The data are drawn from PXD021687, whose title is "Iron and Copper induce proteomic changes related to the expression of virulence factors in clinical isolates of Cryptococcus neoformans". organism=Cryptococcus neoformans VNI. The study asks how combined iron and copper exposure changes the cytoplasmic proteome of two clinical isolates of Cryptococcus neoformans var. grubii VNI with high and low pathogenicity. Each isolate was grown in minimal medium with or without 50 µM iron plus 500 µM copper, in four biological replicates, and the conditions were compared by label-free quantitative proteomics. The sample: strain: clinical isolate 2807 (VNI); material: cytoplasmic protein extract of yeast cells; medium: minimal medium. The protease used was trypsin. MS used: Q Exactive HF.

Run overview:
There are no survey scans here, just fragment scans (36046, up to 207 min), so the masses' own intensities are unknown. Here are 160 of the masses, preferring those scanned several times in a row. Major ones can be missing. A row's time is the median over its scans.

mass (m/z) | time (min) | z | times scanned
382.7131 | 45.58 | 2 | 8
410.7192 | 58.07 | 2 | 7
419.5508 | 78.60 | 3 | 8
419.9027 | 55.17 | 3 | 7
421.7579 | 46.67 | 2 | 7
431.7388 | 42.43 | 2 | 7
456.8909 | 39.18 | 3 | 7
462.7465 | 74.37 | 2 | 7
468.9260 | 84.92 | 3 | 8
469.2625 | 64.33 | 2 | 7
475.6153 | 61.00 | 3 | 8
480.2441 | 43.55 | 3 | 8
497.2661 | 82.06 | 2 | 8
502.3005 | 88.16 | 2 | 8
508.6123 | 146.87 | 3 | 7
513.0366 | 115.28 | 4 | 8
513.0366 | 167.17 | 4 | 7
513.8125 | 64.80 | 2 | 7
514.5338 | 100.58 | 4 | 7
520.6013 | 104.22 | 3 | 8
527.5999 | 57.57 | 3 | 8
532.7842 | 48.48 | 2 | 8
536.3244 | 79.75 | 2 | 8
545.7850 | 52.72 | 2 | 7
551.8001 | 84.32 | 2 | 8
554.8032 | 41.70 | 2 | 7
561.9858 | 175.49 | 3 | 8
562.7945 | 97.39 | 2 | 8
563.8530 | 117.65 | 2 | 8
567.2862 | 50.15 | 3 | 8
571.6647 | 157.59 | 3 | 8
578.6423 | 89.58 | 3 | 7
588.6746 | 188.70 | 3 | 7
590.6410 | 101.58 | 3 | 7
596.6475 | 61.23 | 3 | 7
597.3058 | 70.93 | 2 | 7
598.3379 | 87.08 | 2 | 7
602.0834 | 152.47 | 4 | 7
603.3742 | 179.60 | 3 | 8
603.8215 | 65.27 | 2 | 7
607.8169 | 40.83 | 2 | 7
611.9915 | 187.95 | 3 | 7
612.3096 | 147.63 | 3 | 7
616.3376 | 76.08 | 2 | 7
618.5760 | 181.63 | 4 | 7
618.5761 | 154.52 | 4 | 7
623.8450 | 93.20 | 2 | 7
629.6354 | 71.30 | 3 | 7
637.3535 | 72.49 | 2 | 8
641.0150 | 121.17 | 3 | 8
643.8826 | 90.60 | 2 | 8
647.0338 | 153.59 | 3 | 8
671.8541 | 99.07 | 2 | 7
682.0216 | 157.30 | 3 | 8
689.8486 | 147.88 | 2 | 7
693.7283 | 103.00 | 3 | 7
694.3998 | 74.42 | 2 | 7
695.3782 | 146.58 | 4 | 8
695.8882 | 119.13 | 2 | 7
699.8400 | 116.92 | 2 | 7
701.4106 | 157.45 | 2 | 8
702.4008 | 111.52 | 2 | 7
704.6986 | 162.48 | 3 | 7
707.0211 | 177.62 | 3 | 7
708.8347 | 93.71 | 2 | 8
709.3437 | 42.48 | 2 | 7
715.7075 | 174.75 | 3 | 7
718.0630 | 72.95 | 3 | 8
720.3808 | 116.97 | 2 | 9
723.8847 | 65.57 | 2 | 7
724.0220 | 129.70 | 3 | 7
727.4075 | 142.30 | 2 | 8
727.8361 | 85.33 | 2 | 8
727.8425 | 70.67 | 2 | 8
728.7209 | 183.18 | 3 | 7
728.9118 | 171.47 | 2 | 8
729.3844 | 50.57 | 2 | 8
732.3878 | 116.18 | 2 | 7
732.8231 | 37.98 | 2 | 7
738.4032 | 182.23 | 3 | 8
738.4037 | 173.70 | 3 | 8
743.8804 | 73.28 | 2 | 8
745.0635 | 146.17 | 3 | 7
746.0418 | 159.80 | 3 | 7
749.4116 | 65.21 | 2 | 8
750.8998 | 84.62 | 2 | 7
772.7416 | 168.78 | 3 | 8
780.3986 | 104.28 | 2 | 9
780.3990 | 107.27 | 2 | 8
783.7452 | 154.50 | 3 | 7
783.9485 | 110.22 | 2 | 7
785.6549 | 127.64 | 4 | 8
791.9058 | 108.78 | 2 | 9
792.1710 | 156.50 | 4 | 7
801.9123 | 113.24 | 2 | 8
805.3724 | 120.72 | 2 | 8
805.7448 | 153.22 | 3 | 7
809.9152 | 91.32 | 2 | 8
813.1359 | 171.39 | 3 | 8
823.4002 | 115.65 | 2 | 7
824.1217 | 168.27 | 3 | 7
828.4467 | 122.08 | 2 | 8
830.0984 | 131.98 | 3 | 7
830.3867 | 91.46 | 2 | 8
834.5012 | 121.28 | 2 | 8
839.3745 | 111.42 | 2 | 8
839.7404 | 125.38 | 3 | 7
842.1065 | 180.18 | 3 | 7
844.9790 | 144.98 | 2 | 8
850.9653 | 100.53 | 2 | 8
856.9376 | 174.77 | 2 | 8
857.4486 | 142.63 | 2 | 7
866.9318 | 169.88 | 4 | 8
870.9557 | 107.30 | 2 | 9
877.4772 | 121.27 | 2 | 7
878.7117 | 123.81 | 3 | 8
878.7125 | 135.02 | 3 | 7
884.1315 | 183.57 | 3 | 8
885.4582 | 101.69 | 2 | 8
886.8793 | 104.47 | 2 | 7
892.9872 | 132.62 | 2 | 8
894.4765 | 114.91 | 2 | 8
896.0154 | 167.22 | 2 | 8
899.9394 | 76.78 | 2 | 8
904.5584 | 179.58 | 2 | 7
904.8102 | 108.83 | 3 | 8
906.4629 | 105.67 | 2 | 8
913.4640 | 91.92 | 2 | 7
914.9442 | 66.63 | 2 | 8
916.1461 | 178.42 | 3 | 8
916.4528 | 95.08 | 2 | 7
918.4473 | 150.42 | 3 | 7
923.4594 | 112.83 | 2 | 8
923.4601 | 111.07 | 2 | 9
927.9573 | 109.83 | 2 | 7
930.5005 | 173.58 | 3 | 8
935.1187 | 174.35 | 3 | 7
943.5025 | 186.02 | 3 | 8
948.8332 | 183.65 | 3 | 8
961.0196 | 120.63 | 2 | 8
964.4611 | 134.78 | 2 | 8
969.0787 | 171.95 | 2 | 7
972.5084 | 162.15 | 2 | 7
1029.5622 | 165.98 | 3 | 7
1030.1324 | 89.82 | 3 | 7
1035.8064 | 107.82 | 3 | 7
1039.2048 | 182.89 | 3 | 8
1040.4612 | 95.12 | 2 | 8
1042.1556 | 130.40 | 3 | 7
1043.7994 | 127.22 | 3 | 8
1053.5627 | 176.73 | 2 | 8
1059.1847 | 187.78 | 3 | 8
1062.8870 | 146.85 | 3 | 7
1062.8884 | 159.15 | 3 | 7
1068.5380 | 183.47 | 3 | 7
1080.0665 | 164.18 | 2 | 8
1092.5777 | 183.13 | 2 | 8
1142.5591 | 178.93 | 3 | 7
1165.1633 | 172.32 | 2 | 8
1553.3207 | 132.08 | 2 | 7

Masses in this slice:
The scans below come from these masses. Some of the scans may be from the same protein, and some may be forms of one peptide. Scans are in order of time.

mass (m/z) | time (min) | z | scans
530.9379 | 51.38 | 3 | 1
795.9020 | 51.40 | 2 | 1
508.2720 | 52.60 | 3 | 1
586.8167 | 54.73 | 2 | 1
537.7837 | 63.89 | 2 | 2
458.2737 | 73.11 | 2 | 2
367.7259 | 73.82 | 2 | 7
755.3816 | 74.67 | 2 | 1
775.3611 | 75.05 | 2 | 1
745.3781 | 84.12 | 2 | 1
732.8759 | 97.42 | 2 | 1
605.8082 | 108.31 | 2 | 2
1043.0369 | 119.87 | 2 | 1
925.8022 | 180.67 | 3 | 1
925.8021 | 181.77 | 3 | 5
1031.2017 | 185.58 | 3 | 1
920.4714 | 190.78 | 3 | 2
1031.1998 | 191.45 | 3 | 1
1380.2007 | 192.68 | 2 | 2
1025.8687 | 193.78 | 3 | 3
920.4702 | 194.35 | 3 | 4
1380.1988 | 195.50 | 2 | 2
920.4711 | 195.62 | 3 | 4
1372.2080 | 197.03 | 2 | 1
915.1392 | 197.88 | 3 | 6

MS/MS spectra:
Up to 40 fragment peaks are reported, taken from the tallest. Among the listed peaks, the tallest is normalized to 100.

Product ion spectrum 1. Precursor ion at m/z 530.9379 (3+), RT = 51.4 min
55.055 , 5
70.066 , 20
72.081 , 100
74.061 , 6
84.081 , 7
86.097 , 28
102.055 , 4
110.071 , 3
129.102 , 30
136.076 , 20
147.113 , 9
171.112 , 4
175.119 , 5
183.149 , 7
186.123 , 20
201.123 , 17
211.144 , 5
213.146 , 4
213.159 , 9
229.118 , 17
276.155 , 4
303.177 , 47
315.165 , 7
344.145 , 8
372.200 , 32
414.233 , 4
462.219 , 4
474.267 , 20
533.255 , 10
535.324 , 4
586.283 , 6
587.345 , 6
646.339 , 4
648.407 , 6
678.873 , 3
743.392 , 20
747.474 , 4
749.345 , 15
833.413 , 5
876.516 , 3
Fragment assignments: 147.113: y1 | 74.061: y1(2+) | 276.155: y2 | 462.219: y4 | 533.255: y5 | 646.339: y6 | 743.392: y7 | 372.200: y7(2+) | 586.283: b6 | 749.345: b7 | 129.102: y1-H2O | 211.144: b2-NH3 | 70.066: immonium P | 72.081: immonium V | 84.081: immonium K-NH3 | 86.097: immonium L/I | 102.055: immonium E | 136.076: immonium Y
Best candidate: KVDGEGYVPLAGEEK
Chance of being right: 0.99
From: Elongator complex protein 2 (CNAG_03940, J9VP43)

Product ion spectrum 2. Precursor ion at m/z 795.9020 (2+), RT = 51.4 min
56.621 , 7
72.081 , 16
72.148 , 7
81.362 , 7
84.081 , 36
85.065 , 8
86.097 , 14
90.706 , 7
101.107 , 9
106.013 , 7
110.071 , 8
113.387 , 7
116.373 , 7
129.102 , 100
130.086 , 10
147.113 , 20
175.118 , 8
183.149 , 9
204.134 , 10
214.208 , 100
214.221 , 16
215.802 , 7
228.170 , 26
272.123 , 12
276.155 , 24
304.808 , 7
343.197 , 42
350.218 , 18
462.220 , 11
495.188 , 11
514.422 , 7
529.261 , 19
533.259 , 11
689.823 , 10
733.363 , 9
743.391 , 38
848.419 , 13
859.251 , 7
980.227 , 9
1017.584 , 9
Same neutral mass as scan 1, in a different charge state and at about the same time. The peaks in common include that scan's y1, y2, y4, y5 and y7.
Fragment assignments: 147.113: y1 | 276.155: y2 | 462.220: y4 | 533.259: y5 | 743.391: y7 | 228.170: b2 | 343.197: b3 | 529.261: b5 | 848.419: b8 | 129.102: y1-H2O | 130.086: y1-NH3 | 101.107: a1 | 272.123: int(VDG) | 72.081: immonium V | 84.081: immonium K-NH3 | 86.097: immonium L/I
Best candidate: KVDGEGYVPLAGEEK
Chance of being right: 0.99
From: Elongator complex protein 2 (CNAG_03940, J9VP43)

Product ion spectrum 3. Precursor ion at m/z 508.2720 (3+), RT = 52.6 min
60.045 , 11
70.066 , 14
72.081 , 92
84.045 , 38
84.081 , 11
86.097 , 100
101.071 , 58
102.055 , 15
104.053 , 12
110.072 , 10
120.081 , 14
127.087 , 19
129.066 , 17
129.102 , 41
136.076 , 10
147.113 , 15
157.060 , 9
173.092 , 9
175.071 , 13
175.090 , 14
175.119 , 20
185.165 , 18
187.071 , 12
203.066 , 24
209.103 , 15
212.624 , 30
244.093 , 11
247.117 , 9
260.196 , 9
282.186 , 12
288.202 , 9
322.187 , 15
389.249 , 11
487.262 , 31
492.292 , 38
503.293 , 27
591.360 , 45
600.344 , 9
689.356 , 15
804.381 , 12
Fragment assignments: 175.119: y1 | 288.202: y2 | 389.249: y3 | 503.293: y4 | 689.356: y6 | 804.381: y7 | 209.103: b2 | 322.187: b3 | 492.292: b5 | 591.360: b6 | 187.071: int(GE) | 244.093: int(QD) | 72.081: immonium V | 84.045: immonium E-H2O | 86.097: immonium L/I | 101.071: immonium Q | 102.055: immonium E | 110.072: immonium H
Best candidate: AHILGVQDGENTLR
Chance of being right: 0.99
From: Elongator complex protein 2 (CNAG_03940, J9VP43)

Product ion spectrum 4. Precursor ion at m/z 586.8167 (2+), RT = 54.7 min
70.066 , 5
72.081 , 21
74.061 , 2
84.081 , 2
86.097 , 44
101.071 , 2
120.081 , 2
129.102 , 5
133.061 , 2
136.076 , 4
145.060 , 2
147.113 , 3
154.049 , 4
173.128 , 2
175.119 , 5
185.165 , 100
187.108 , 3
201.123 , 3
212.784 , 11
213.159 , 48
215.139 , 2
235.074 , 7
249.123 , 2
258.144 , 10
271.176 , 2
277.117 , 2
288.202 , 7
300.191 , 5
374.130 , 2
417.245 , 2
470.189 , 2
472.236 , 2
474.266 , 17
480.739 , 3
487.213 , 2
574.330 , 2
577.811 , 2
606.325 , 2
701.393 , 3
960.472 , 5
Fragment assignments: 175.119: y1 | 288.202: y2 | 417.245: y3 | 474.266: y4 | 701.393: y6 | 960.472: y9 | 480.739: y9(2+) | 213.159: b2 | 300.191: b3 | 472.236: b5 | 271.176: y2-NH3 | 185.165: a2 | 577.811: p-H2O(2+) | 145.060: int(SG) | 187.108: int(VS) | 374.130: int(SGDN) | 72.081: immonium V | 86.097: immonium L/I
Best candidate: LVSGDNIGEIR
Chance of being right: 0.99
From: Elongator complex protein 2 (CNAG_03940, J9VP43)

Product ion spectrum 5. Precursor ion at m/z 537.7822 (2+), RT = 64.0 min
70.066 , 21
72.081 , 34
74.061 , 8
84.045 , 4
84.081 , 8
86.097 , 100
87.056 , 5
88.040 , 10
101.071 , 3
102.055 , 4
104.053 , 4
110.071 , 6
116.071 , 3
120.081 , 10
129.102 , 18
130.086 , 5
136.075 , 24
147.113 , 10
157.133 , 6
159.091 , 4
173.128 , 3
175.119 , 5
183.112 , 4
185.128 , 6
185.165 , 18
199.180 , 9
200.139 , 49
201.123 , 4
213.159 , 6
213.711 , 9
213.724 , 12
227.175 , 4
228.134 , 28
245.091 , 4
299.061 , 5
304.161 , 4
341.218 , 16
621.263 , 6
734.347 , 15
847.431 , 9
Fragment assignments: 147.113: y1 | 621.263: y5 | 734.347: y6 | 847.431: y7 | 228.134: b2 | 341.218: b3 | 129.102: y1-H2O | 130.086: y1-NH3 | 87.056: a1 | 200.139: a2 | 199.180: int(LI-CO) | 227.175: int(LI) | 84.081: immonium K-NH3 | 86.097: immonium L/I | 88.040: immonium D | 104.053: immonium M
Best candidate: NLILNMNDK
Chance of being right: 0.95
From: 6-phosphogluconate dehydrogenase, decarboxylating (CNAG_07561, J9VI11)

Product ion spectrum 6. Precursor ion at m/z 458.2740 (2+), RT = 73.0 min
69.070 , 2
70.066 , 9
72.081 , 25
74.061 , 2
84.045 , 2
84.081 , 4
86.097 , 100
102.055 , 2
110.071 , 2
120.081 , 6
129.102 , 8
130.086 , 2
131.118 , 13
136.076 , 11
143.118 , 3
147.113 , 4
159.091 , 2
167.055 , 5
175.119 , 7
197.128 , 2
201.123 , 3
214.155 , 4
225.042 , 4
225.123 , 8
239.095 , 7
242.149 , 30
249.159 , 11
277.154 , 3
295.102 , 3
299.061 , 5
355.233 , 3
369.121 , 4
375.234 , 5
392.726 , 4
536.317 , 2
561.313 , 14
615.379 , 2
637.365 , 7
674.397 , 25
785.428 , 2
Fragment assignments: 175.119: y1 | 375.234: y3 | 561.313: y4 | 674.397: y5 | 242.149: b2 | 355.233: b3 | 785.428: y6-NH3 | 392.726: y6-H2O(2+) | 225.123: b2-NH3 | 214.155: a2 | 201.123: int(TV) | 72.081: immonium V | 74.061: immonium T | 84.045: immonium Q-NH3 | 86.097: immonium L/I | 159.091: immonium W
Best candidate: IQIWTVR
Chance of being right: 0.95
From: Elongator complex protein 2 (CNAG_03940, J9VP43)

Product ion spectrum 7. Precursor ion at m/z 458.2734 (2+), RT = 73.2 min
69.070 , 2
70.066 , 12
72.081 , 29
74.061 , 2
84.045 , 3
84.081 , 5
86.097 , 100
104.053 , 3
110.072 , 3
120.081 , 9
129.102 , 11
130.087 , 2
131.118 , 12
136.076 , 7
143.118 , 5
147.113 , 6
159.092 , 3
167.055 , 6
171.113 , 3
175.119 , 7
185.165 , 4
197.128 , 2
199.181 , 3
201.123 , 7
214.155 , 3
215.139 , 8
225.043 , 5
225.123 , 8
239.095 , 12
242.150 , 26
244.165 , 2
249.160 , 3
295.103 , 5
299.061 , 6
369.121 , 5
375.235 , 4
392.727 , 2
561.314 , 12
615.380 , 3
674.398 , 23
Same precursor as scan 6 and at about the same time. Shared peaks include that scan's b2, y1, y3, y4 and y5.
Fragment assignments: 175.119: y1 | 375.235: y3 | 561.314: y4 | 674.398: y5 | 242.150: b2 | 392.727: y6-H2O(2+) | 225.123: b2-NH3 | 214.155: a2 | 201.123: int(TV) | 72.081: immonium V | 74.061: immonium T | 84.045: immonium Q-NH3 | 86.097: immonium L/I | 159.092: immonium W
Best candidate: IQIWTVR
Chance of being right: 0.95
From: Elongator complex protein 2 (CNAG_03940, J9VP43)

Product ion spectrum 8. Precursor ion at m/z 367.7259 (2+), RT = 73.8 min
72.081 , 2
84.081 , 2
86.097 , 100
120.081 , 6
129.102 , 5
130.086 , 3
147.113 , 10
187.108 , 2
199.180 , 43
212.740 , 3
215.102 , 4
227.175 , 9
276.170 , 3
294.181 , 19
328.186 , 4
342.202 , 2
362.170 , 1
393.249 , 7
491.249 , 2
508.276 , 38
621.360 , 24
Fragment assignments: nothing assigned
Best candidate: unknown

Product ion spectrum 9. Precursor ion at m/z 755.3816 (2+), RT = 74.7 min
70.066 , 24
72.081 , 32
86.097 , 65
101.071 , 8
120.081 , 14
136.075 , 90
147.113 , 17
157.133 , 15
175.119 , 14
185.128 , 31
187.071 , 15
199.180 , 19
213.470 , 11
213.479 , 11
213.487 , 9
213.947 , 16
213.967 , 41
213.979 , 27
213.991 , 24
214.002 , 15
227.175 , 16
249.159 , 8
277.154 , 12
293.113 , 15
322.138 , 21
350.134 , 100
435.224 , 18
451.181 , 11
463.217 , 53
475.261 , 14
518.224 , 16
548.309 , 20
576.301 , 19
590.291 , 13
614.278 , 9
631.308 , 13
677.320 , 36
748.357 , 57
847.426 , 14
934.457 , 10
Fragment assignments: 175.119: y1 | 475.261: y4 | 590.291: y5 | 677.320: y6 | 748.357: y7 | 847.426: y8 | 934.457: y9 | 187.071: b2 | 350.134: b3 | 463.217: b4 | 576.301: b5 | 322.138: a3 | 435.224: a4 | 548.309: a5 | 199.180: int(LL-CO) | 227.175: int(LL) | 249.159: int(YL-CO) | 277.154: int(YL) | 293.113: int(EY) | 72.081: immonium V | 86.097: immonium L/I | 101.071: immonium Q | 136.075: immonium Y
Best candidate: GEYLLSVASDQTAR
Chance of being right: 0.99
From: Elongator complex protein 2 (CNAG_03940, J9VP43)

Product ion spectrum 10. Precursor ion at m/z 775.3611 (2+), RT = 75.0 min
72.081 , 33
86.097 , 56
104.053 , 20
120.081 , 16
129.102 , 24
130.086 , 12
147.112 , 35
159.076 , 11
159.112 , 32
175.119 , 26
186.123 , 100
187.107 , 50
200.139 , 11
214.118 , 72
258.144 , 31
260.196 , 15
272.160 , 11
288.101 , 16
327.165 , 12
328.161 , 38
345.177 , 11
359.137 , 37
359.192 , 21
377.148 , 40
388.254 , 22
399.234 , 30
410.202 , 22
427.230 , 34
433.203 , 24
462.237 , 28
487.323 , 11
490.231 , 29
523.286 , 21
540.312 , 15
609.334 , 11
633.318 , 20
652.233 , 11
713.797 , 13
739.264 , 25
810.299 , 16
Fragment assignments: 175.119: y1 | 652.233: y5 | 739.264: y6 | 810.299: y7 | 214.118: b2 | 328.161: b4 | 427.230: b5 | 540.312: b6 | 410.202: b5-NH3 | 523.286: b6-NH3 | 609.334: b7-H2O | 186.123: a2 | 399.234: a5 | 159.076: int(AS) | 272.160: int(SLA) | 359.192: int(SLAS) | 72.081: immonium V | 86.097: immonium L/I
Best candidate: NVGGVLSLASC[Carbamidomethyl]SDDR
Chance of being right: 0.90
From: Elongator complex protein 2 (CNAG_03940, J9VP43)

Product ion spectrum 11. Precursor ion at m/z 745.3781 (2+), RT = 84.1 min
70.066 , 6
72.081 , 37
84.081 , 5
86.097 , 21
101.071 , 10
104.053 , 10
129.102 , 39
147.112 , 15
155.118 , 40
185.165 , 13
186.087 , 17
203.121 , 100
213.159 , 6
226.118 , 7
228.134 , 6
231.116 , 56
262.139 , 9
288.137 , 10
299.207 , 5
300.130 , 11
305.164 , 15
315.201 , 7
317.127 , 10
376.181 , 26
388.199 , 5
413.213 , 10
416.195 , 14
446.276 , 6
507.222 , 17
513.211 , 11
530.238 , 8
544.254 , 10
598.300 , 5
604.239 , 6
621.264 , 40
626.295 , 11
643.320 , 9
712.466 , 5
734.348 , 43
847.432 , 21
Compared with scan 5, the neutral mass is about 415.19 Da heavier. Recurring here: scan 5's y1, y5, y6 and y7. Moved by the same mass: scan 5's b2 to 643.320 (b6 here).
Fragment assignments: 147.112: y1 | 262.139: y2 | 376.181: y3 | 507.222: y4 | 621.264: y5 | 734.348: y6 | 847.432: y7 | 231.116: b2 | 288.137: b3 | 416.195: b4 | 530.238: b5 | 643.320: b6 | 129.102: y1-H2O | 604.239: y5-NH3 | 513.211: b5-NH3 | 626.295: b6-NH3 | 203.121: a2 | 388.199: a4 | 186.087: int(GQ) | 228.134: int(NL) | 300.130: int(GQN) | 317.127: int(MGQ) | 413.213: int(GQNL) | 72.081: immonium V | 84.081: immonium K-NH3 | 86.097: immonium L/I | 101.071: immonium Q | 104.053: immonium M
Best candidate: VMGQNLILNMNDK
Chance of being right: 0.99
From: 6-phosphogluconate dehydrogenase, decarboxylating (CNAG_07561, J9VI11)

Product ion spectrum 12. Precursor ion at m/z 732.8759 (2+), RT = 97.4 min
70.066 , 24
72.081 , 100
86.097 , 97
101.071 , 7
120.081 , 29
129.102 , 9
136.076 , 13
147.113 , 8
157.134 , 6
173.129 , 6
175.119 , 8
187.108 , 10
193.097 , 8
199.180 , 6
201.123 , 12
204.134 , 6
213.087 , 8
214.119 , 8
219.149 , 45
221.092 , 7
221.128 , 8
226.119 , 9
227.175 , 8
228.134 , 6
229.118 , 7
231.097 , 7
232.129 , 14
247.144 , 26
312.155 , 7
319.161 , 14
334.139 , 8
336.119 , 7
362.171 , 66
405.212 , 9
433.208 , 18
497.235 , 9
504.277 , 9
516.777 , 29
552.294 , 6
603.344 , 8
Fragment assignments: 175.119: y1 | 504.277: y4 | 603.344: y5 | 516.777: y9(2+) | 552.294: y10(2+) | 247.144: b2 | 362.171: b3 | 433.208: b4 | 219.149: a2 | 405.212: a4 | 173.129: int(SL-CO) | 201.123: int(SL) | 226.119: int(PQ) | 229.118: int(VE) | 334.139: int(FDA) | 70.066: immonium P | 72.081: immonium V | 86.097: immonium L/I | 101.071: immonium Q | 120.081: immonium F
Best candidate: VFDAPQGFVESLR
Chance of being right: 0.99
From: Elongator complex protein 2 (CNAG_03940, J9VP43)

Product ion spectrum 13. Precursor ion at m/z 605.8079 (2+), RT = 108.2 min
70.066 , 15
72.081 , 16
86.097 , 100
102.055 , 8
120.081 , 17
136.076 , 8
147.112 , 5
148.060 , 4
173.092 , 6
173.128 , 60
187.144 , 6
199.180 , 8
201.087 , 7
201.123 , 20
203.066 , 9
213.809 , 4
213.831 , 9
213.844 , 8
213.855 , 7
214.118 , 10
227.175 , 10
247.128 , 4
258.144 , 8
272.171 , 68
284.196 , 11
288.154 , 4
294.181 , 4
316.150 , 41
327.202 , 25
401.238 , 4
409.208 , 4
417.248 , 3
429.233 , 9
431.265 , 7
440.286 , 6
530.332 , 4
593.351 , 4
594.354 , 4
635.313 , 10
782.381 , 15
Fragment assignments: 272.171: y2 | 635.313: y5 | 782.381: y6 | 203.066: b2 | 316.150: b3 | 429.233: b4 | 288.154: a3 | 401.238: a4 | 199.180: int(LL-CO) | 227.175: int(LL) | 70.066: immonium P | 86.097: immonium L/I | 120.081: immonium F
Best candidate: SDLLFTFDPR
Chance of being right: 0.99
From: Elongator complex protein 2 (CNAG_03940, J9VP43)

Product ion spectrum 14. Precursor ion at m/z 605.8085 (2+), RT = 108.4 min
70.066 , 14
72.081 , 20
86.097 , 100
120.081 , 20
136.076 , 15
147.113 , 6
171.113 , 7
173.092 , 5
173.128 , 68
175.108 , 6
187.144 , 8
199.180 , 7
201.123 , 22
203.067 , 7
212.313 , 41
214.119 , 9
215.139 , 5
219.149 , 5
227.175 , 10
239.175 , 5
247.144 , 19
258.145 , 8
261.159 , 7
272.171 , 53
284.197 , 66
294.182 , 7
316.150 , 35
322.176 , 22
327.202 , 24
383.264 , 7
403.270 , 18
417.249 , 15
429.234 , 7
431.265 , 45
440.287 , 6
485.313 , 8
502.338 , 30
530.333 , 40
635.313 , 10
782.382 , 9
Same precursor as scan 13 and at about the same time. Shared peaks include that scan's b2, b3, b4, y2, y5 and y6.
Fragment assignments: 272.171: y2 | 635.313: y5 | 782.382: y6 | 203.067: b2 | 316.150: b3 | 429.234: b4 | 70.066: immonium P | 86.097: immonium L/I | 120.081: immonium F
Best candidate: SDLLFTFDPR
Chance of being right: 0.99
From: Elongator complex protein 2 (CNAG_03940, J9VP43)

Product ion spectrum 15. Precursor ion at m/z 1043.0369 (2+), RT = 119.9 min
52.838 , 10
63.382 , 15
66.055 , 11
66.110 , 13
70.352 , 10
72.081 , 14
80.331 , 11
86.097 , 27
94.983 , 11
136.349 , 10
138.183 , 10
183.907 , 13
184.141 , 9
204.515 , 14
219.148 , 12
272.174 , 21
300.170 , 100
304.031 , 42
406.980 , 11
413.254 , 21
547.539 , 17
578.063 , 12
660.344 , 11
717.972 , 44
Fragment assignments: 300.170: b2 | 413.254: b3 | 272.174: a2 | 72.081: immonium V | 86.097: immonium L/I
Best candidate: IWIPAVEDGSQWAAAETIK
Chance of being right: 0.60
From: Elongator complex protein 2 (CNAG_03940, J9VP43), if the peptide is right

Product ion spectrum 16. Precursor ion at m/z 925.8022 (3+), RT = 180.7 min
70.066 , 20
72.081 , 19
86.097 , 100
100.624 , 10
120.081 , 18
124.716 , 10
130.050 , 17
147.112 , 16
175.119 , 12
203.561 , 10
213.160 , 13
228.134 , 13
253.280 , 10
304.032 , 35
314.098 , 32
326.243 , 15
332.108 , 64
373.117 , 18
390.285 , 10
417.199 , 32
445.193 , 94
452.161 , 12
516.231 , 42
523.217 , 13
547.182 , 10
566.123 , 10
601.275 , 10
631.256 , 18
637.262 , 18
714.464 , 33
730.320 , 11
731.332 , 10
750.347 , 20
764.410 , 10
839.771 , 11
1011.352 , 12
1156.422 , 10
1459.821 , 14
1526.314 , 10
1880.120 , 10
Fragment assignments: 147.112: y1 | 523.217: y4 | 637.262: y5 | 750.347: y6 | 130.050: b1 | 332.108: b3 | 445.193: b4 | 516.231: b5 | 631.256: b6 | 730.320: b7 | 314.098: b3-H2O | 417.199: a4 | 228.134: int(NL) | 72.081: immonium V | 86.097: immonium L/I
Best candidate: [Acetyl]-SSDLADVGLIGLAVM[Oxidation]GQNLILNM[Oxidation]NDK
Chance of being right: 0.90
From: 6-phosphogluconate dehydrogenase, decarboxylating (CNAG_07561, J9VI11)

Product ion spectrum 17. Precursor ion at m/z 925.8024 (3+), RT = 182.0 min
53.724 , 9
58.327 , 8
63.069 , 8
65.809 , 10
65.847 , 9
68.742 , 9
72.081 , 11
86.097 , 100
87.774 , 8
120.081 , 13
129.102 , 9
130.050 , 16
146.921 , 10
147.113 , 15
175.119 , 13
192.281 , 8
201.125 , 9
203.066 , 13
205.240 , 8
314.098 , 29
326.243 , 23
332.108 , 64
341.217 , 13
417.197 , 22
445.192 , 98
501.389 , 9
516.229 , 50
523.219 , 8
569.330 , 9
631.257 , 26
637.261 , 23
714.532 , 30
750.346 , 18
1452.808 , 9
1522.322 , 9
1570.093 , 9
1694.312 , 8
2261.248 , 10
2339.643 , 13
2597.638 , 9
Same precursor as scan 16. Shared peaks include scan 16's b3, b4, b5, b6, y1, y4, y5 and y6.
Fragment assignments: 147.113: y1 | 523.219: y4 | 637.261: y5 | 750.346: y6 | 130.050: b1 | 332.108: b3 | 445.192: b4 | 516.229: b5 | 631.257: b6 | 129.102: y1-H2O | 314.098: b3-H2O | 417.197: a4 | 203.066: int(SD) | 341.217: int(NLI) | 72.081: immonium V | 86.097: immonium L/I
Best candidate: [Acetyl]-SSDLADVGLIGLAVM[Oxidation]GQNLILNM[Oxidation]NDK
Chance of being right: 0.90
From: 6-phosphogluconate dehydrogenase, decarboxylating (CNAG_07561, J9VI11)

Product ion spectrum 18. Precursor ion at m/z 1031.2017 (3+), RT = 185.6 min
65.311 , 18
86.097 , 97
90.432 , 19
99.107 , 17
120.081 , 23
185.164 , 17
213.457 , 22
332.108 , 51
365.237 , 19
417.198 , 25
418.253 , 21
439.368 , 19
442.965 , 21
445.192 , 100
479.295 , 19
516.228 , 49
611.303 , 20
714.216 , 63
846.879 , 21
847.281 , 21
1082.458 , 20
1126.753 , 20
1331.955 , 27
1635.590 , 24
Fragment assignments: 479.295: y4 | 332.108: b3 | 445.192: b4 | 516.228: b5 | 417.198: a4 | 86.097: immonium L/I | 120.081: immonium F
Best candidate: [Acetyl]-SSDLADVGLIGLAVMGQNLILNM[Oxidation]NDKGFK
Chance of being right: 0.30
Alternatives: [Acetyl]-SSDLADVGLIGLAVM[Oxidation]GQNLILNMNDKGFK (0.30)
From: 6-phosphogluconate dehydrogenase, decarboxylating (CNAG_07561, J9VI11), if the peptide is right

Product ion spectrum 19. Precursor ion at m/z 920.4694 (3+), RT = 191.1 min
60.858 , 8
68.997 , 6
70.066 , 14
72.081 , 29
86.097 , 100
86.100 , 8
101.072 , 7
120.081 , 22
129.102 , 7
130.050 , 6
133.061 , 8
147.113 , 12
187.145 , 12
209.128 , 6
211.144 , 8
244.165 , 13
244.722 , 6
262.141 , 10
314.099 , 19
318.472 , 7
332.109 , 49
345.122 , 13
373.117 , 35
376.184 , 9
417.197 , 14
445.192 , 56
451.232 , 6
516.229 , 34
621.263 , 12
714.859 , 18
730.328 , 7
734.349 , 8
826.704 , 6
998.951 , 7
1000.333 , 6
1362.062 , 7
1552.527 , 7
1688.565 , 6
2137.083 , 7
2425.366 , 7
Against scan 16, the neutral mass is about 16.00 Da lighter. Recurring here: scan 16's b1, b3, b4, b5, b7 and y1. Shifted by that mass: that scan's y5 to 621.263, y6 to 734.349.
Fragment assignments: 147.113: y1 | 262.141: y2 | 376.184: y3 | 621.263: y5 | 734.349: y6 | 130.050: b1 | 332.109: b3 | 445.192: b4 | 516.229: b5 | 730.328: b7 | 129.102: y1-H2O | 314.099: b3-H2O | 417.197: a4 | 72.081: immonium V | 86.097: immonium L/I | 101.072: immonium Q
Best candidate: [Acetyl]-SSDLADVGLIGLAVM[Oxidation]GQNLILNMNDK
Chance of being right: 0.90
From: 6-phosphogluconate dehydrogenase, decarboxylating (CNAG_07561, J9VI11)

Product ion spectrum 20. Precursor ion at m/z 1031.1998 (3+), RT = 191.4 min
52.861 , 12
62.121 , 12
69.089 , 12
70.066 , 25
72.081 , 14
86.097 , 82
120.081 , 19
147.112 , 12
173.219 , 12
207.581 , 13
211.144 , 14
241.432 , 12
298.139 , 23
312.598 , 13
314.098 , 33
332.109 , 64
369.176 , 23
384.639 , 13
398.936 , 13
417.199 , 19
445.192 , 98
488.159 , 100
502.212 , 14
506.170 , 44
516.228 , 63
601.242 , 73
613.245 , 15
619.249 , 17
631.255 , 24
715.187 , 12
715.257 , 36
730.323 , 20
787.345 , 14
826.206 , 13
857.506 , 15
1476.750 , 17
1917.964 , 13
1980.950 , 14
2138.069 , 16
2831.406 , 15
Compared with scan 17, this peptide measures about 316.19 Da heavier. The peaks in common include that scan's b3, b4, b5, b6 and y1.
Fragment assignments: 147.112: y1 | 332.109: b3 | 445.192: b4 | 516.228: b5 | 631.255: b6 | 730.323: b7 | 787.345: b8 | 314.098: b3-H2O | 613.245: b6-H2O | 417.199: a4 | 72.081: immonium V | 86.097: immonium L/I | 120.081: immonium F
Best candidate: [Acetyl]-SSDLADVGLIGLAVMGQNLILNM[Oxidation]NDKGFK
Chance of being right: 0.50
Alternatives: [Acetyl]-SSDLADVGLIGLAVM[Oxidation]GQNLILNMNDKGFK (0.35)
From: 6-phosphogluconate dehydrogenase, decarboxylating (CNAG_07561, J9VI11)

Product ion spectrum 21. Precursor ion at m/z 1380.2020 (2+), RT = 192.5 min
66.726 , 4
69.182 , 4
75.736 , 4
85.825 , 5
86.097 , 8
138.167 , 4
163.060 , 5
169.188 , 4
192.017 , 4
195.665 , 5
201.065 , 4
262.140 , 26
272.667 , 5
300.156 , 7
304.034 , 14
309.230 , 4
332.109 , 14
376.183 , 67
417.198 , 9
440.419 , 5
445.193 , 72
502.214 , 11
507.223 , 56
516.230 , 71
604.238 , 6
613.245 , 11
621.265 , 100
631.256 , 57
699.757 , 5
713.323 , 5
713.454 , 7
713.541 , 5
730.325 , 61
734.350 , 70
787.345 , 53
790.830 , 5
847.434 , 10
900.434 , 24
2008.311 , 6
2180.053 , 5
Same neutral mass as scan 19, at another charge. Recurring here: scan 19's b3, b4, b5, b7, y2, y3, y5 and y6.
Fragment assignments: 262.140: y2 | 376.183: y3 | 507.223: y4 | 621.265: y5 | 734.350: y6 | 847.434: y7 | 332.109: b3 | 445.193: b4 | 516.230: b5 | 631.256: b6 | 730.325: b7 | 787.345: b8 | 900.434: b9 | 604.238: y5-NH3 | 613.245: b6-H2O | 417.198: a4 | 300.156: int(DLA) | 86.097: immonium L/I
Best candidate: [Acetyl]-SSDLADVGLIGLAVM[Oxidation]GQNLILNMNDK
Chance of being right: 0.99
From: 6-phosphogluconate dehydrogenase, decarboxylating (CNAG_07561, J9VI11)

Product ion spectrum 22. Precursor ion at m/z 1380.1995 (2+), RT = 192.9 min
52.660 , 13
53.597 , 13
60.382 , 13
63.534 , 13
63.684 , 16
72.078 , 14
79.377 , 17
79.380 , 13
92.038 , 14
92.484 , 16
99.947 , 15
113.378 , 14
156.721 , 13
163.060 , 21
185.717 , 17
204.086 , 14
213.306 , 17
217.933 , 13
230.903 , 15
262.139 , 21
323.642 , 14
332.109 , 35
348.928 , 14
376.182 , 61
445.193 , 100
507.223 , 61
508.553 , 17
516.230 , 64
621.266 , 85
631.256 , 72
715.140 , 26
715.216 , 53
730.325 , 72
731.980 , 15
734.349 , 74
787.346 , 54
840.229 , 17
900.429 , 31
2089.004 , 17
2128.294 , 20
Same neutral mass as scan 19, in a different charge state, but 2 min later. The peaks in common include scan 19's b3, b4, b5, b7, y2, y3, y5 and y6.
Fragment assignments: 262.139: y2 | 376.182: y3 | 507.223: y4 | 621.266: y5 | 734.349: y6 | 332.109: b3 | 445.193: b4 | 516.230: b5 | 631.256: b6 | 730.325: b7 | 787.346: b8 | 900.429: b9
Best candidate: [Acetyl]-SSDLADVGLIGLAVM[Oxidation]GQNLILNMNDK
Chance of being right: 0.90
From: 6-phosphogluconate dehydrogenase, decarboxylating (CNAG_07561, J9VI11)

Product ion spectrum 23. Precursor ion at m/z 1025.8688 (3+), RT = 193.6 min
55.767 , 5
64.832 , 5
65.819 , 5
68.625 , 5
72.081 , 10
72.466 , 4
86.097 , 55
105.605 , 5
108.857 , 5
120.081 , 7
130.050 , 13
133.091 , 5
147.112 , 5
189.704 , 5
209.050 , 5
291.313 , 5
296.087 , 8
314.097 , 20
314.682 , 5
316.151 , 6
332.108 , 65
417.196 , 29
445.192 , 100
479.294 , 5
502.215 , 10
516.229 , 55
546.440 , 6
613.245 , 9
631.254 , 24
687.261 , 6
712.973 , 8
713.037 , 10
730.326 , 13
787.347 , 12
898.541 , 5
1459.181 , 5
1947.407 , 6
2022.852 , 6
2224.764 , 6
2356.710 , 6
Against scan 17, the neutral mass is about 300.20 Da heavier. Recurring here: scan 17's b1, b3, b4, b5, b6 and y1.
Fragment assignments: 147.112: y1 | 479.294: y4 | 130.050: b1 | 332.108: b3 | 445.192: b4 | 516.229: b5 | 631.254: b6 | 730.326: b7 | 787.347: b8 | 314.097: b3-H2O | 613.245: b6-H2O | 417.196: a4 | 316.151: int(SDL) | 72.081: immonium V | 86.097: immonium L/I | 120.081: immonium F
Best candidate: [Acetyl]-SSDLADVGLIGLAVMGQNLILNMNDKGFK
Chance of being right: 0.90
From: 6-phosphogluconate dehydrogenase, decarboxylating (CNAG_07561, J9VI11)

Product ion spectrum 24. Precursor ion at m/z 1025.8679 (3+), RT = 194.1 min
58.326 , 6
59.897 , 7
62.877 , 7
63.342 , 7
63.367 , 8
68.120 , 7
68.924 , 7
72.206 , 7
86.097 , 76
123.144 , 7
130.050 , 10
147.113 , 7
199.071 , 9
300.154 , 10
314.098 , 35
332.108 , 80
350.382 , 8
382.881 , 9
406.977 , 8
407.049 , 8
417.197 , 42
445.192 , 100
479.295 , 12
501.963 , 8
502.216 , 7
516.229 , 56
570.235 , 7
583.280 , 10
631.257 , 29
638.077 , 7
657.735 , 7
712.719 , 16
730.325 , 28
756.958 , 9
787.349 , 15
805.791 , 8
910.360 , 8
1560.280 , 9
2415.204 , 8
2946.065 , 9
Same precursor as scan 23 and at about the same time. Shared peaks include scan 23's b3, b4, b5, b6, b7, b8, y1 and y4.
Fragment assignments: 147.113: y1 | 479.295: y4 | 130.050: b1 | 332.108: b3 | 445.192: b4 | 516.229: b5 | 631.257: b6 | 730.325: b7 | 787.349: b8 | 199.071: b2-H2O | 314.098: b3-H2O | 417.197: a4 | 300.154: int(DLA) | 86.097: immonium L/I
Best candidate: [Acetyl]-SSDLADVGLIGLAVMGQNLILNMNDKGFK
Chance of being right: 0.90
From: 6-phosphogluconate dehydrogenase, decarboxylating (CNAG_07561, J9VI11)

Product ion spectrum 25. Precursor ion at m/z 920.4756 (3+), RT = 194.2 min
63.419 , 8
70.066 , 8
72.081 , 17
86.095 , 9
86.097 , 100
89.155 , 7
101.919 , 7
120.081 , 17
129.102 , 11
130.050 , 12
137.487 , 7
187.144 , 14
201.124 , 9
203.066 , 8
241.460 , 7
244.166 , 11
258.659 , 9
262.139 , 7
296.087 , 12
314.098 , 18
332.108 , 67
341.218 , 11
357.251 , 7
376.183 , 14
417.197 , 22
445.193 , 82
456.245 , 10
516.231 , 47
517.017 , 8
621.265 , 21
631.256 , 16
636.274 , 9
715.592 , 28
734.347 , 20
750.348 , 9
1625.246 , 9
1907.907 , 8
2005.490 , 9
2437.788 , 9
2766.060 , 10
The same neutral mass as scan 21, in a different charge state, but 2 min later. Shared peaks include scan 21's b3, b4, b5, b6, y2, y3, y5 and y6.
Fragment assignments: 262.139: y2 | 376.183: y3 | 621.265: y5 | 734.347: y6 | 130.050: b1 | 332.108: b3 | 445.193: b4 | 516.231: b5 | 631.256: b6 | 129.102: y1-H2O | 314.098: b3-H2O | 417.197: a4 | 203.066: int(SD) | 341.218: int(NLI) | 72.081: immonium V | 86.097: immonium L/I
Best candidate: [Acetyl]-SSDLADVGLIGLAVM[Oxidation]GQNLILNMNDK
Chance of being right: 0.90
From: 6-phosphogluconate dehydrogenase, decarboxylating (CNAG_07561, J9VI11)

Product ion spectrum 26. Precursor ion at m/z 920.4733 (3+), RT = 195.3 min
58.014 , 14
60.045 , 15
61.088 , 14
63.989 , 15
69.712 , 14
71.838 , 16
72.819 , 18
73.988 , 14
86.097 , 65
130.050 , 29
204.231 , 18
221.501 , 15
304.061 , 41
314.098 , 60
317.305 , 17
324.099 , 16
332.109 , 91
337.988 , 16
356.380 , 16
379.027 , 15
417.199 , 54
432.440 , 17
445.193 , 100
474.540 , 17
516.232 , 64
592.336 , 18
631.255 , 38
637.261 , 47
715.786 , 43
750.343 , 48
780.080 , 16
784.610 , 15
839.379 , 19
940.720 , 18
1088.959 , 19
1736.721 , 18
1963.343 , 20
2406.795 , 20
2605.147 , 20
The same precursor as scan 25. A modification may sit on another residue here, which would move the fragments between the two sites. The peaks in common include scan 25's b1, b3, b4, b5 and b6.
Fragment assignments: 637.261: y5 | 750.343: y6 | 130.050: b1 | 332.109: b3 | 445.193: b4 | 516.232: b5 | 631.255: b6 | 314.098: b3-H2O | 417.199: a4 | 60.045: immonium S | 86.097: immonium L/I
Best candidate: [Acetyl]-SSDLADVGLIGLAVMGQNLILNM[Oxidation]NDK
Chance of being right: 0.90
From: 6-phosphogluconate dehydrogenase, decarboxylating (CNAG_07561, J9VI11)

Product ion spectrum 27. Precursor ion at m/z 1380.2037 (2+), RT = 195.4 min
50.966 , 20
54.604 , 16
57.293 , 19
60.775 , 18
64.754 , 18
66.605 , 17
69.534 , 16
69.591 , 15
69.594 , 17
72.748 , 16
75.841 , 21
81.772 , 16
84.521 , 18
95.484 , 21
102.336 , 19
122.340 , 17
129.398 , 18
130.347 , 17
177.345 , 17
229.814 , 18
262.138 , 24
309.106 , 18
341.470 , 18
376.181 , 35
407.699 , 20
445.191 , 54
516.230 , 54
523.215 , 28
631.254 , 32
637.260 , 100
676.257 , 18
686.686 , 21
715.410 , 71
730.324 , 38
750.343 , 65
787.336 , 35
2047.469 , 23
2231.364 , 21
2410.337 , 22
The same precursor as scan 21, but 3 min later. A modification may sit on another residue here, which would move the fragments between the two sites. Shared peaks include scan 21's b4, b5, b6, b7, b8, y2 and y3.
Fragment assignments: 262.138: y2 | 376.181: y3 | 523.215: y4 | 637.260: y5 | 750.343: y6 | 445.191: b4 | 516.230: b5 | 631.254: b6 | 730.324: b7 | 787.336: b8
Best candidate: [Acetyl]-SSDLADVGLIGLAVMGQNLILNM[Oxidation]NDK
Chance of being right: 0.90
From: 6-phosphogluconate dehydrogenase, decarboxylating (CNAG_07561, J9VI11)

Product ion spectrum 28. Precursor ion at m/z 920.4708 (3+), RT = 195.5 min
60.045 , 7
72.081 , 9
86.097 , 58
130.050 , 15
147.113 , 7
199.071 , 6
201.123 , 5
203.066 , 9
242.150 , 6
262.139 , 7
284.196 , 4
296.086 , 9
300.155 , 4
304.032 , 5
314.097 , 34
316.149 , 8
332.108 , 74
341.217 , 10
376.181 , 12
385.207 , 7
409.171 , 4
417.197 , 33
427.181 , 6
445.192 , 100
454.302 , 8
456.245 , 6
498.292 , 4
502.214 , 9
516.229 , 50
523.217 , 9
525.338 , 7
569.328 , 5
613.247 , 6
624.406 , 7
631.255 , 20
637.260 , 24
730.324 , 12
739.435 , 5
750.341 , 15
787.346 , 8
The same neutral mass as scan 21, at another charge, but 3 min later. A modification may sit on another residue here, which would move the fragments between the two sites. Shared peaks include that scan's b3, b4, b5, b6, b7, b8, y2 and y3.
Fragment assignments: 147.113: y1 | 262.139: y2 | 376.181: y3 | 523.217: y4 | 637.260: y5 | 750.341: y6 | 130.050: b1 | 332.108: b3 | 445.192: b4 | 516.229: b5 | 631.255: b6 | 730.324: b7 | 787.346: b8 | 199.071: b2-H2O | 314.097: b3-H2O | 427.181: b4-H2O | 613.247: b6-H2O | 417.197: a4 | 203.066: int(SD) | 242.150: int(GLA) | 284.196: int(GLI) | 300.155: int(DLA) | 316.149: int(SDL) | 341.217: int(NLI) | 385.207: int(DVGL) | 454.302: int(NLIL) | 60.045: immonium S | 72.081: immonium V | 86.097: immonium L/I
Best candidate: [Acetyl]-SSDLADVGLIGLAVMGQNLILNM[Oxidation]NDK
Chance of being right: 0.99
From: 6-phosphogluconate dehydrogenase, decarboxylating (CNAG_07561, J9VI11)

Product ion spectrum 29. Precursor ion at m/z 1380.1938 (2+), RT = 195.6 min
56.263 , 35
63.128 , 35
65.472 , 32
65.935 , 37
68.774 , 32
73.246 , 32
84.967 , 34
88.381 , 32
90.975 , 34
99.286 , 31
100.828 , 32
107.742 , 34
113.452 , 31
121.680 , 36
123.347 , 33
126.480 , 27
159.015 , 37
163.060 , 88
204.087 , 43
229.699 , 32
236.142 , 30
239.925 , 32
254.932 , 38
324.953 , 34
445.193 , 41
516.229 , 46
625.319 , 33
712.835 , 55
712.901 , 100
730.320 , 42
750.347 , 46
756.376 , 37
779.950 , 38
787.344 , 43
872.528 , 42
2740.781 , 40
The same precursor as scan 22, but 3 min later. A modification may sit on another residue here, which would move the fragments between the two sites. Shared peaks include scan 22's b4, b5, b7 and b8.
Fragment assignments: 750.347: y6 | 445.193: b4 | 516.229: b5 | 730.320: b7 | 787.344: b8
Best candidate: [Acetyl]-SSDLADVGLIGLAVMGQNLILNM[Oxidation]NDK
Chance of being right: 0.60
From: 6-phosphogluconate dehydrogenase, decarboxylating (CNAG_07561, J9VI11), if the peptide is right

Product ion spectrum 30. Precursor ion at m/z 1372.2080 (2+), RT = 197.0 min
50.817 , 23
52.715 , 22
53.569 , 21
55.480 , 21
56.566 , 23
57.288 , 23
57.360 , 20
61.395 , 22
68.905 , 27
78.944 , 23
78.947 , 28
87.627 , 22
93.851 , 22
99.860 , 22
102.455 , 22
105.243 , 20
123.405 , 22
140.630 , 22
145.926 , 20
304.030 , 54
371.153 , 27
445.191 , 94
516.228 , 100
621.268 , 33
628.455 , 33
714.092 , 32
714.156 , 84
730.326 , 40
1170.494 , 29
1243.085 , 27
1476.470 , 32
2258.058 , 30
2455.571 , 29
Against scan 22, the neutral mass is about 15.98 Da lighter. Recurring here: that scan's b4, b5, b7 and y5.
Fragment assignments: 621.268: y5 | 445.191: b4 | 516.228: b5 | 730.326: b7
Best candidate: [Acetyl]-SSDLADVGLIGLAVMGQNLILNMNDK
Chance of being right: 0.60
From: 6-phosphogluconate dehydrogenase, decarboxylating (CNAG_07561, J9VI11), if the peptide is right

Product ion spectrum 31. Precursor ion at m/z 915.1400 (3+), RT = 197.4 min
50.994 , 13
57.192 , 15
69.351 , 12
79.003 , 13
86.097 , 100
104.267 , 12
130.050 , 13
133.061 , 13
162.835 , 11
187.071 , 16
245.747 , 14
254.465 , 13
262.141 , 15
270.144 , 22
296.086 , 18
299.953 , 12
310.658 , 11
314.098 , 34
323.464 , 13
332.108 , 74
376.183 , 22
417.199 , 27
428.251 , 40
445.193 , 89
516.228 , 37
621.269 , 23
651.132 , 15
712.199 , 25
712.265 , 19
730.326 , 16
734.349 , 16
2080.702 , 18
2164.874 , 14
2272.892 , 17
Compared with scan 22, this peptide measures about 15.99 Da lighter. Shared peaks include scan 22's b3, b4, b5, b7, y2, y3, y5 and y6.
Fragment assignments: 262.141: y2 | 376.183: y3 | 621.269: y5 | 734.349: y6 | 130.050: b1 | 332.108: b3 | 445.193: b4 | 516.228: b5 | 730.326: b7 | 314.098: b3-H2O | 417.199: a4 | 187.071: int(AD) | 86.097: immonium L/I
Best candidate: [Acetyl]-SSDLADVGLIGLAVMGQNLILNMNDK
Chance of being right: 0.90
From: 6-phosphogluconate dehydrogenase, decarboxylating (CNAG_07561, J9VI11)

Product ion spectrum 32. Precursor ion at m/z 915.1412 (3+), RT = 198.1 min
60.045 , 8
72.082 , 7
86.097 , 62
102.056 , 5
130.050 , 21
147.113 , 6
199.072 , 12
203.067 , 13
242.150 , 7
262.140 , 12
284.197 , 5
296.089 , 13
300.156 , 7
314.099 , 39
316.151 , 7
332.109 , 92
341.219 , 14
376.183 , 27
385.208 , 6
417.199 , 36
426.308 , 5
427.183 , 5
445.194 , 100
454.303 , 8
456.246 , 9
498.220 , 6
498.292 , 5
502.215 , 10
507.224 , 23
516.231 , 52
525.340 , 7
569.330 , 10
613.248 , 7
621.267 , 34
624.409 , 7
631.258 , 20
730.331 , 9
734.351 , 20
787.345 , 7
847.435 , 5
The same precursor as scan 31. Shared peaks include that scan's b3, b4, b5, b7, y2, y3, y5 and y6.
Fragment assignments: 147.113: y1 | 262.140: y2 | 376.183: y3 | 507.224: y4 | 621.267: y5 | 734.351: y6 | 847.435: y7 | 130.050: b1 | 332.109: b3 | 445.194: b4 | 516.231: b5 | 631.258: b6 | 730.331: b7 | 787.345: b8 | 199.072: b2-H2O | 314.099: b3-H2O | 427.183: b4-H2O | 498.220: b5-H2O | 613.248: b6-H2O | 102.056: a1 | 417.199: a4 | 203.067: int(SD) | 242.150: int(GLA) | 284.197: int(GLI) | 300.156: int(DLA) | 316.151: int(SDL) | 341.219: int(NLI) | 385.208: int(DVGL) | 454.303: int(NLIL) | 60.045: immonium S | 72.082: immonium V | 86.097: immonium L/I
Best candidate: [Acetyl]-SSDLADVGLIGLAVMGQNLILNMNDK
Chance of being right: 0.99
From: 6-phosphogluconate dehydrogenase, decarboxylating (CNAG_07561, J9VI11)

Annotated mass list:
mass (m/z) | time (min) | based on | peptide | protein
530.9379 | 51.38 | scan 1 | KVDGEGYVPLAGEEK | Elongator complex protein 2 (J9VP43)
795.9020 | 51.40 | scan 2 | KVDGEGYVPLAGEEK | Elongator complex protein 2 (J9VP43)
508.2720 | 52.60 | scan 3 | AHILGVQDGENTLR | Elongator complex protein 2 (J9VP43)
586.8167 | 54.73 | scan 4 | LVSGDNIGEIR | Elongator complex protein 2 (J9VP43)
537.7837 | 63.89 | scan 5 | NLILNMNDK | 6-phosphogluconate dehydrogenase, decarboxylating (J9VI11)
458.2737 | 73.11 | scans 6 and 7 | IQIWTVR | Elongator complex protein 2 (J9VP43)
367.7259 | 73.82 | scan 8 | unlabelled | -
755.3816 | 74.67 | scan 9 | GEYLLSVASDQTAR | Elongator complex protein 2 (J9VP43)
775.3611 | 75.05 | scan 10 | NVGGVLSLASC[Carbamidomethyl]SDDR | Elongator complex protein 2 (J9VP43)
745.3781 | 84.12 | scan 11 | VMGQNLILNMNDK | 6-phosphogluconate dehydrogenase, decarboxylating (J9VI11)
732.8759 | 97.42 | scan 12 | VFDAPQGFVESLR | Elongator complex protein 2 (J9VP43)
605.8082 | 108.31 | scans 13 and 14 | SDLLFTFDPR | Elongator complex protein 2 (J9VP43)
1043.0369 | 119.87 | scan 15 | IWIPAVEDGSQWAAAETIK (uncertain) | Elongator complex protein 2 (J9VP43), if the peptide is right
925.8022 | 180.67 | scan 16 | [Acetyl]-SSDLADVGLIGLAVM[Oxidation]GQNLILNM[Oxidation]NDK | 6-phosphogluconate dehydrogenase, decarboxylating (J9VI11)
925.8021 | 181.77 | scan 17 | [Acetyl]-SSDLADVGLIGLAVM[Oxidation]GQNLILNM[Oxidation]NDK | 6-phosphogluconate dehydrogenase, decarboxylating (J9VI11)
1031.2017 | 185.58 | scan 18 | [Acetyl]-SSDLADVGLIGLAVMGQNLILNM[Oxidation]NDKGFK (only a guess) | 6-phosphogluconate dehydrogenase, decarboxylating (J9VI11), if the peptide is right
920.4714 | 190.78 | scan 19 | [Acetyl]-SSDLADVGLIGLAVM[Oxidation]GQNLILNMNDK | 6-phosphogluconate dehydrogenase, decarboxylating (J9VI11)
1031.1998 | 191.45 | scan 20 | [Acetyl]-SSDLADVGLIGLAVMGQNLILNM[Oxidation]NDKGFK (site uncertain) | 6-phosphogluconate dehydrogenase, decarboxylating (J9VI11)
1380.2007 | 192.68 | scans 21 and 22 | [Acetyl]-SSDLADVGLIGLAVM[Oxidation]GQNLILNMNDK | 6-phosphogluconate dehydrogenase, decarboxylating (J9VI11)
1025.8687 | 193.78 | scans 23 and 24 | [Acetyl]-SSDLADVGLIGLAVMGQNLILNMNDKGFK | 6-phosphogluconate dehydrogenase, decarboxylating (J9VI11)
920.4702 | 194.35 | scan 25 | [Acetyl]-SSDLADVGLIGLAVM[Oxidation]GQNLILNMNDK | 6-phosphogluconate dehydrogenase, decarboxylating (J9VI11)
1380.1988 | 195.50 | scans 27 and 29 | [Acetyl]-SSDLADVGLIGLAVMGQNLILNM[Oxidation]NDK | 6-phosphogluconate dehydrogenase, decarboxylating (J9VI11)
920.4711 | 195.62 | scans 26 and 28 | [Acetyl]-SSDLADVGLIGLAVMGQNLILNM[Oxidation]NDK | 6-phosphogluconate dehydrogenase, decarboxylating (J9VI11)
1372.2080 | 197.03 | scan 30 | [Acetyl]-SSDLADVGLIGLAVMGQNLILNMNDK (uncertain) | 6-phosphogluconate dehydrogenase, decarboxylating (J9VI11), if the peptide is right
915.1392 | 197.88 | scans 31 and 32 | [Acetyl]-SSDLADVGLIGLAVMGQNLILNMNDK | 6-phosphogluconate dehydrogenase, decarboxylating (J9VI11)

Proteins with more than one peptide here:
- Scans 1, 2, 3, 4, 6, 7, 9, 10, 12, 13 and 14: 8 peptides of Elongator complex protein 2 (CNAG_03940, J9VP43). These scans cover residues 68-78, 175-181, 273-286, 414-427, 477-489, 648-662, 753-762 and 776-790 of its 799 residues. Scan 15 may belong here too.
- Scans 5, 11, 16, 17, 19, 20, 21, 22, 23, 24, 25, 26, 27, 28, 31 and 32: 4 peptides of 6-phosphogluconate dehydrogenase, decarboxylating (CNAG_07561, J9VI11). These scans cover residues 2-30 of its 491 residues. Scans 18, 29 and 30 may belong here too.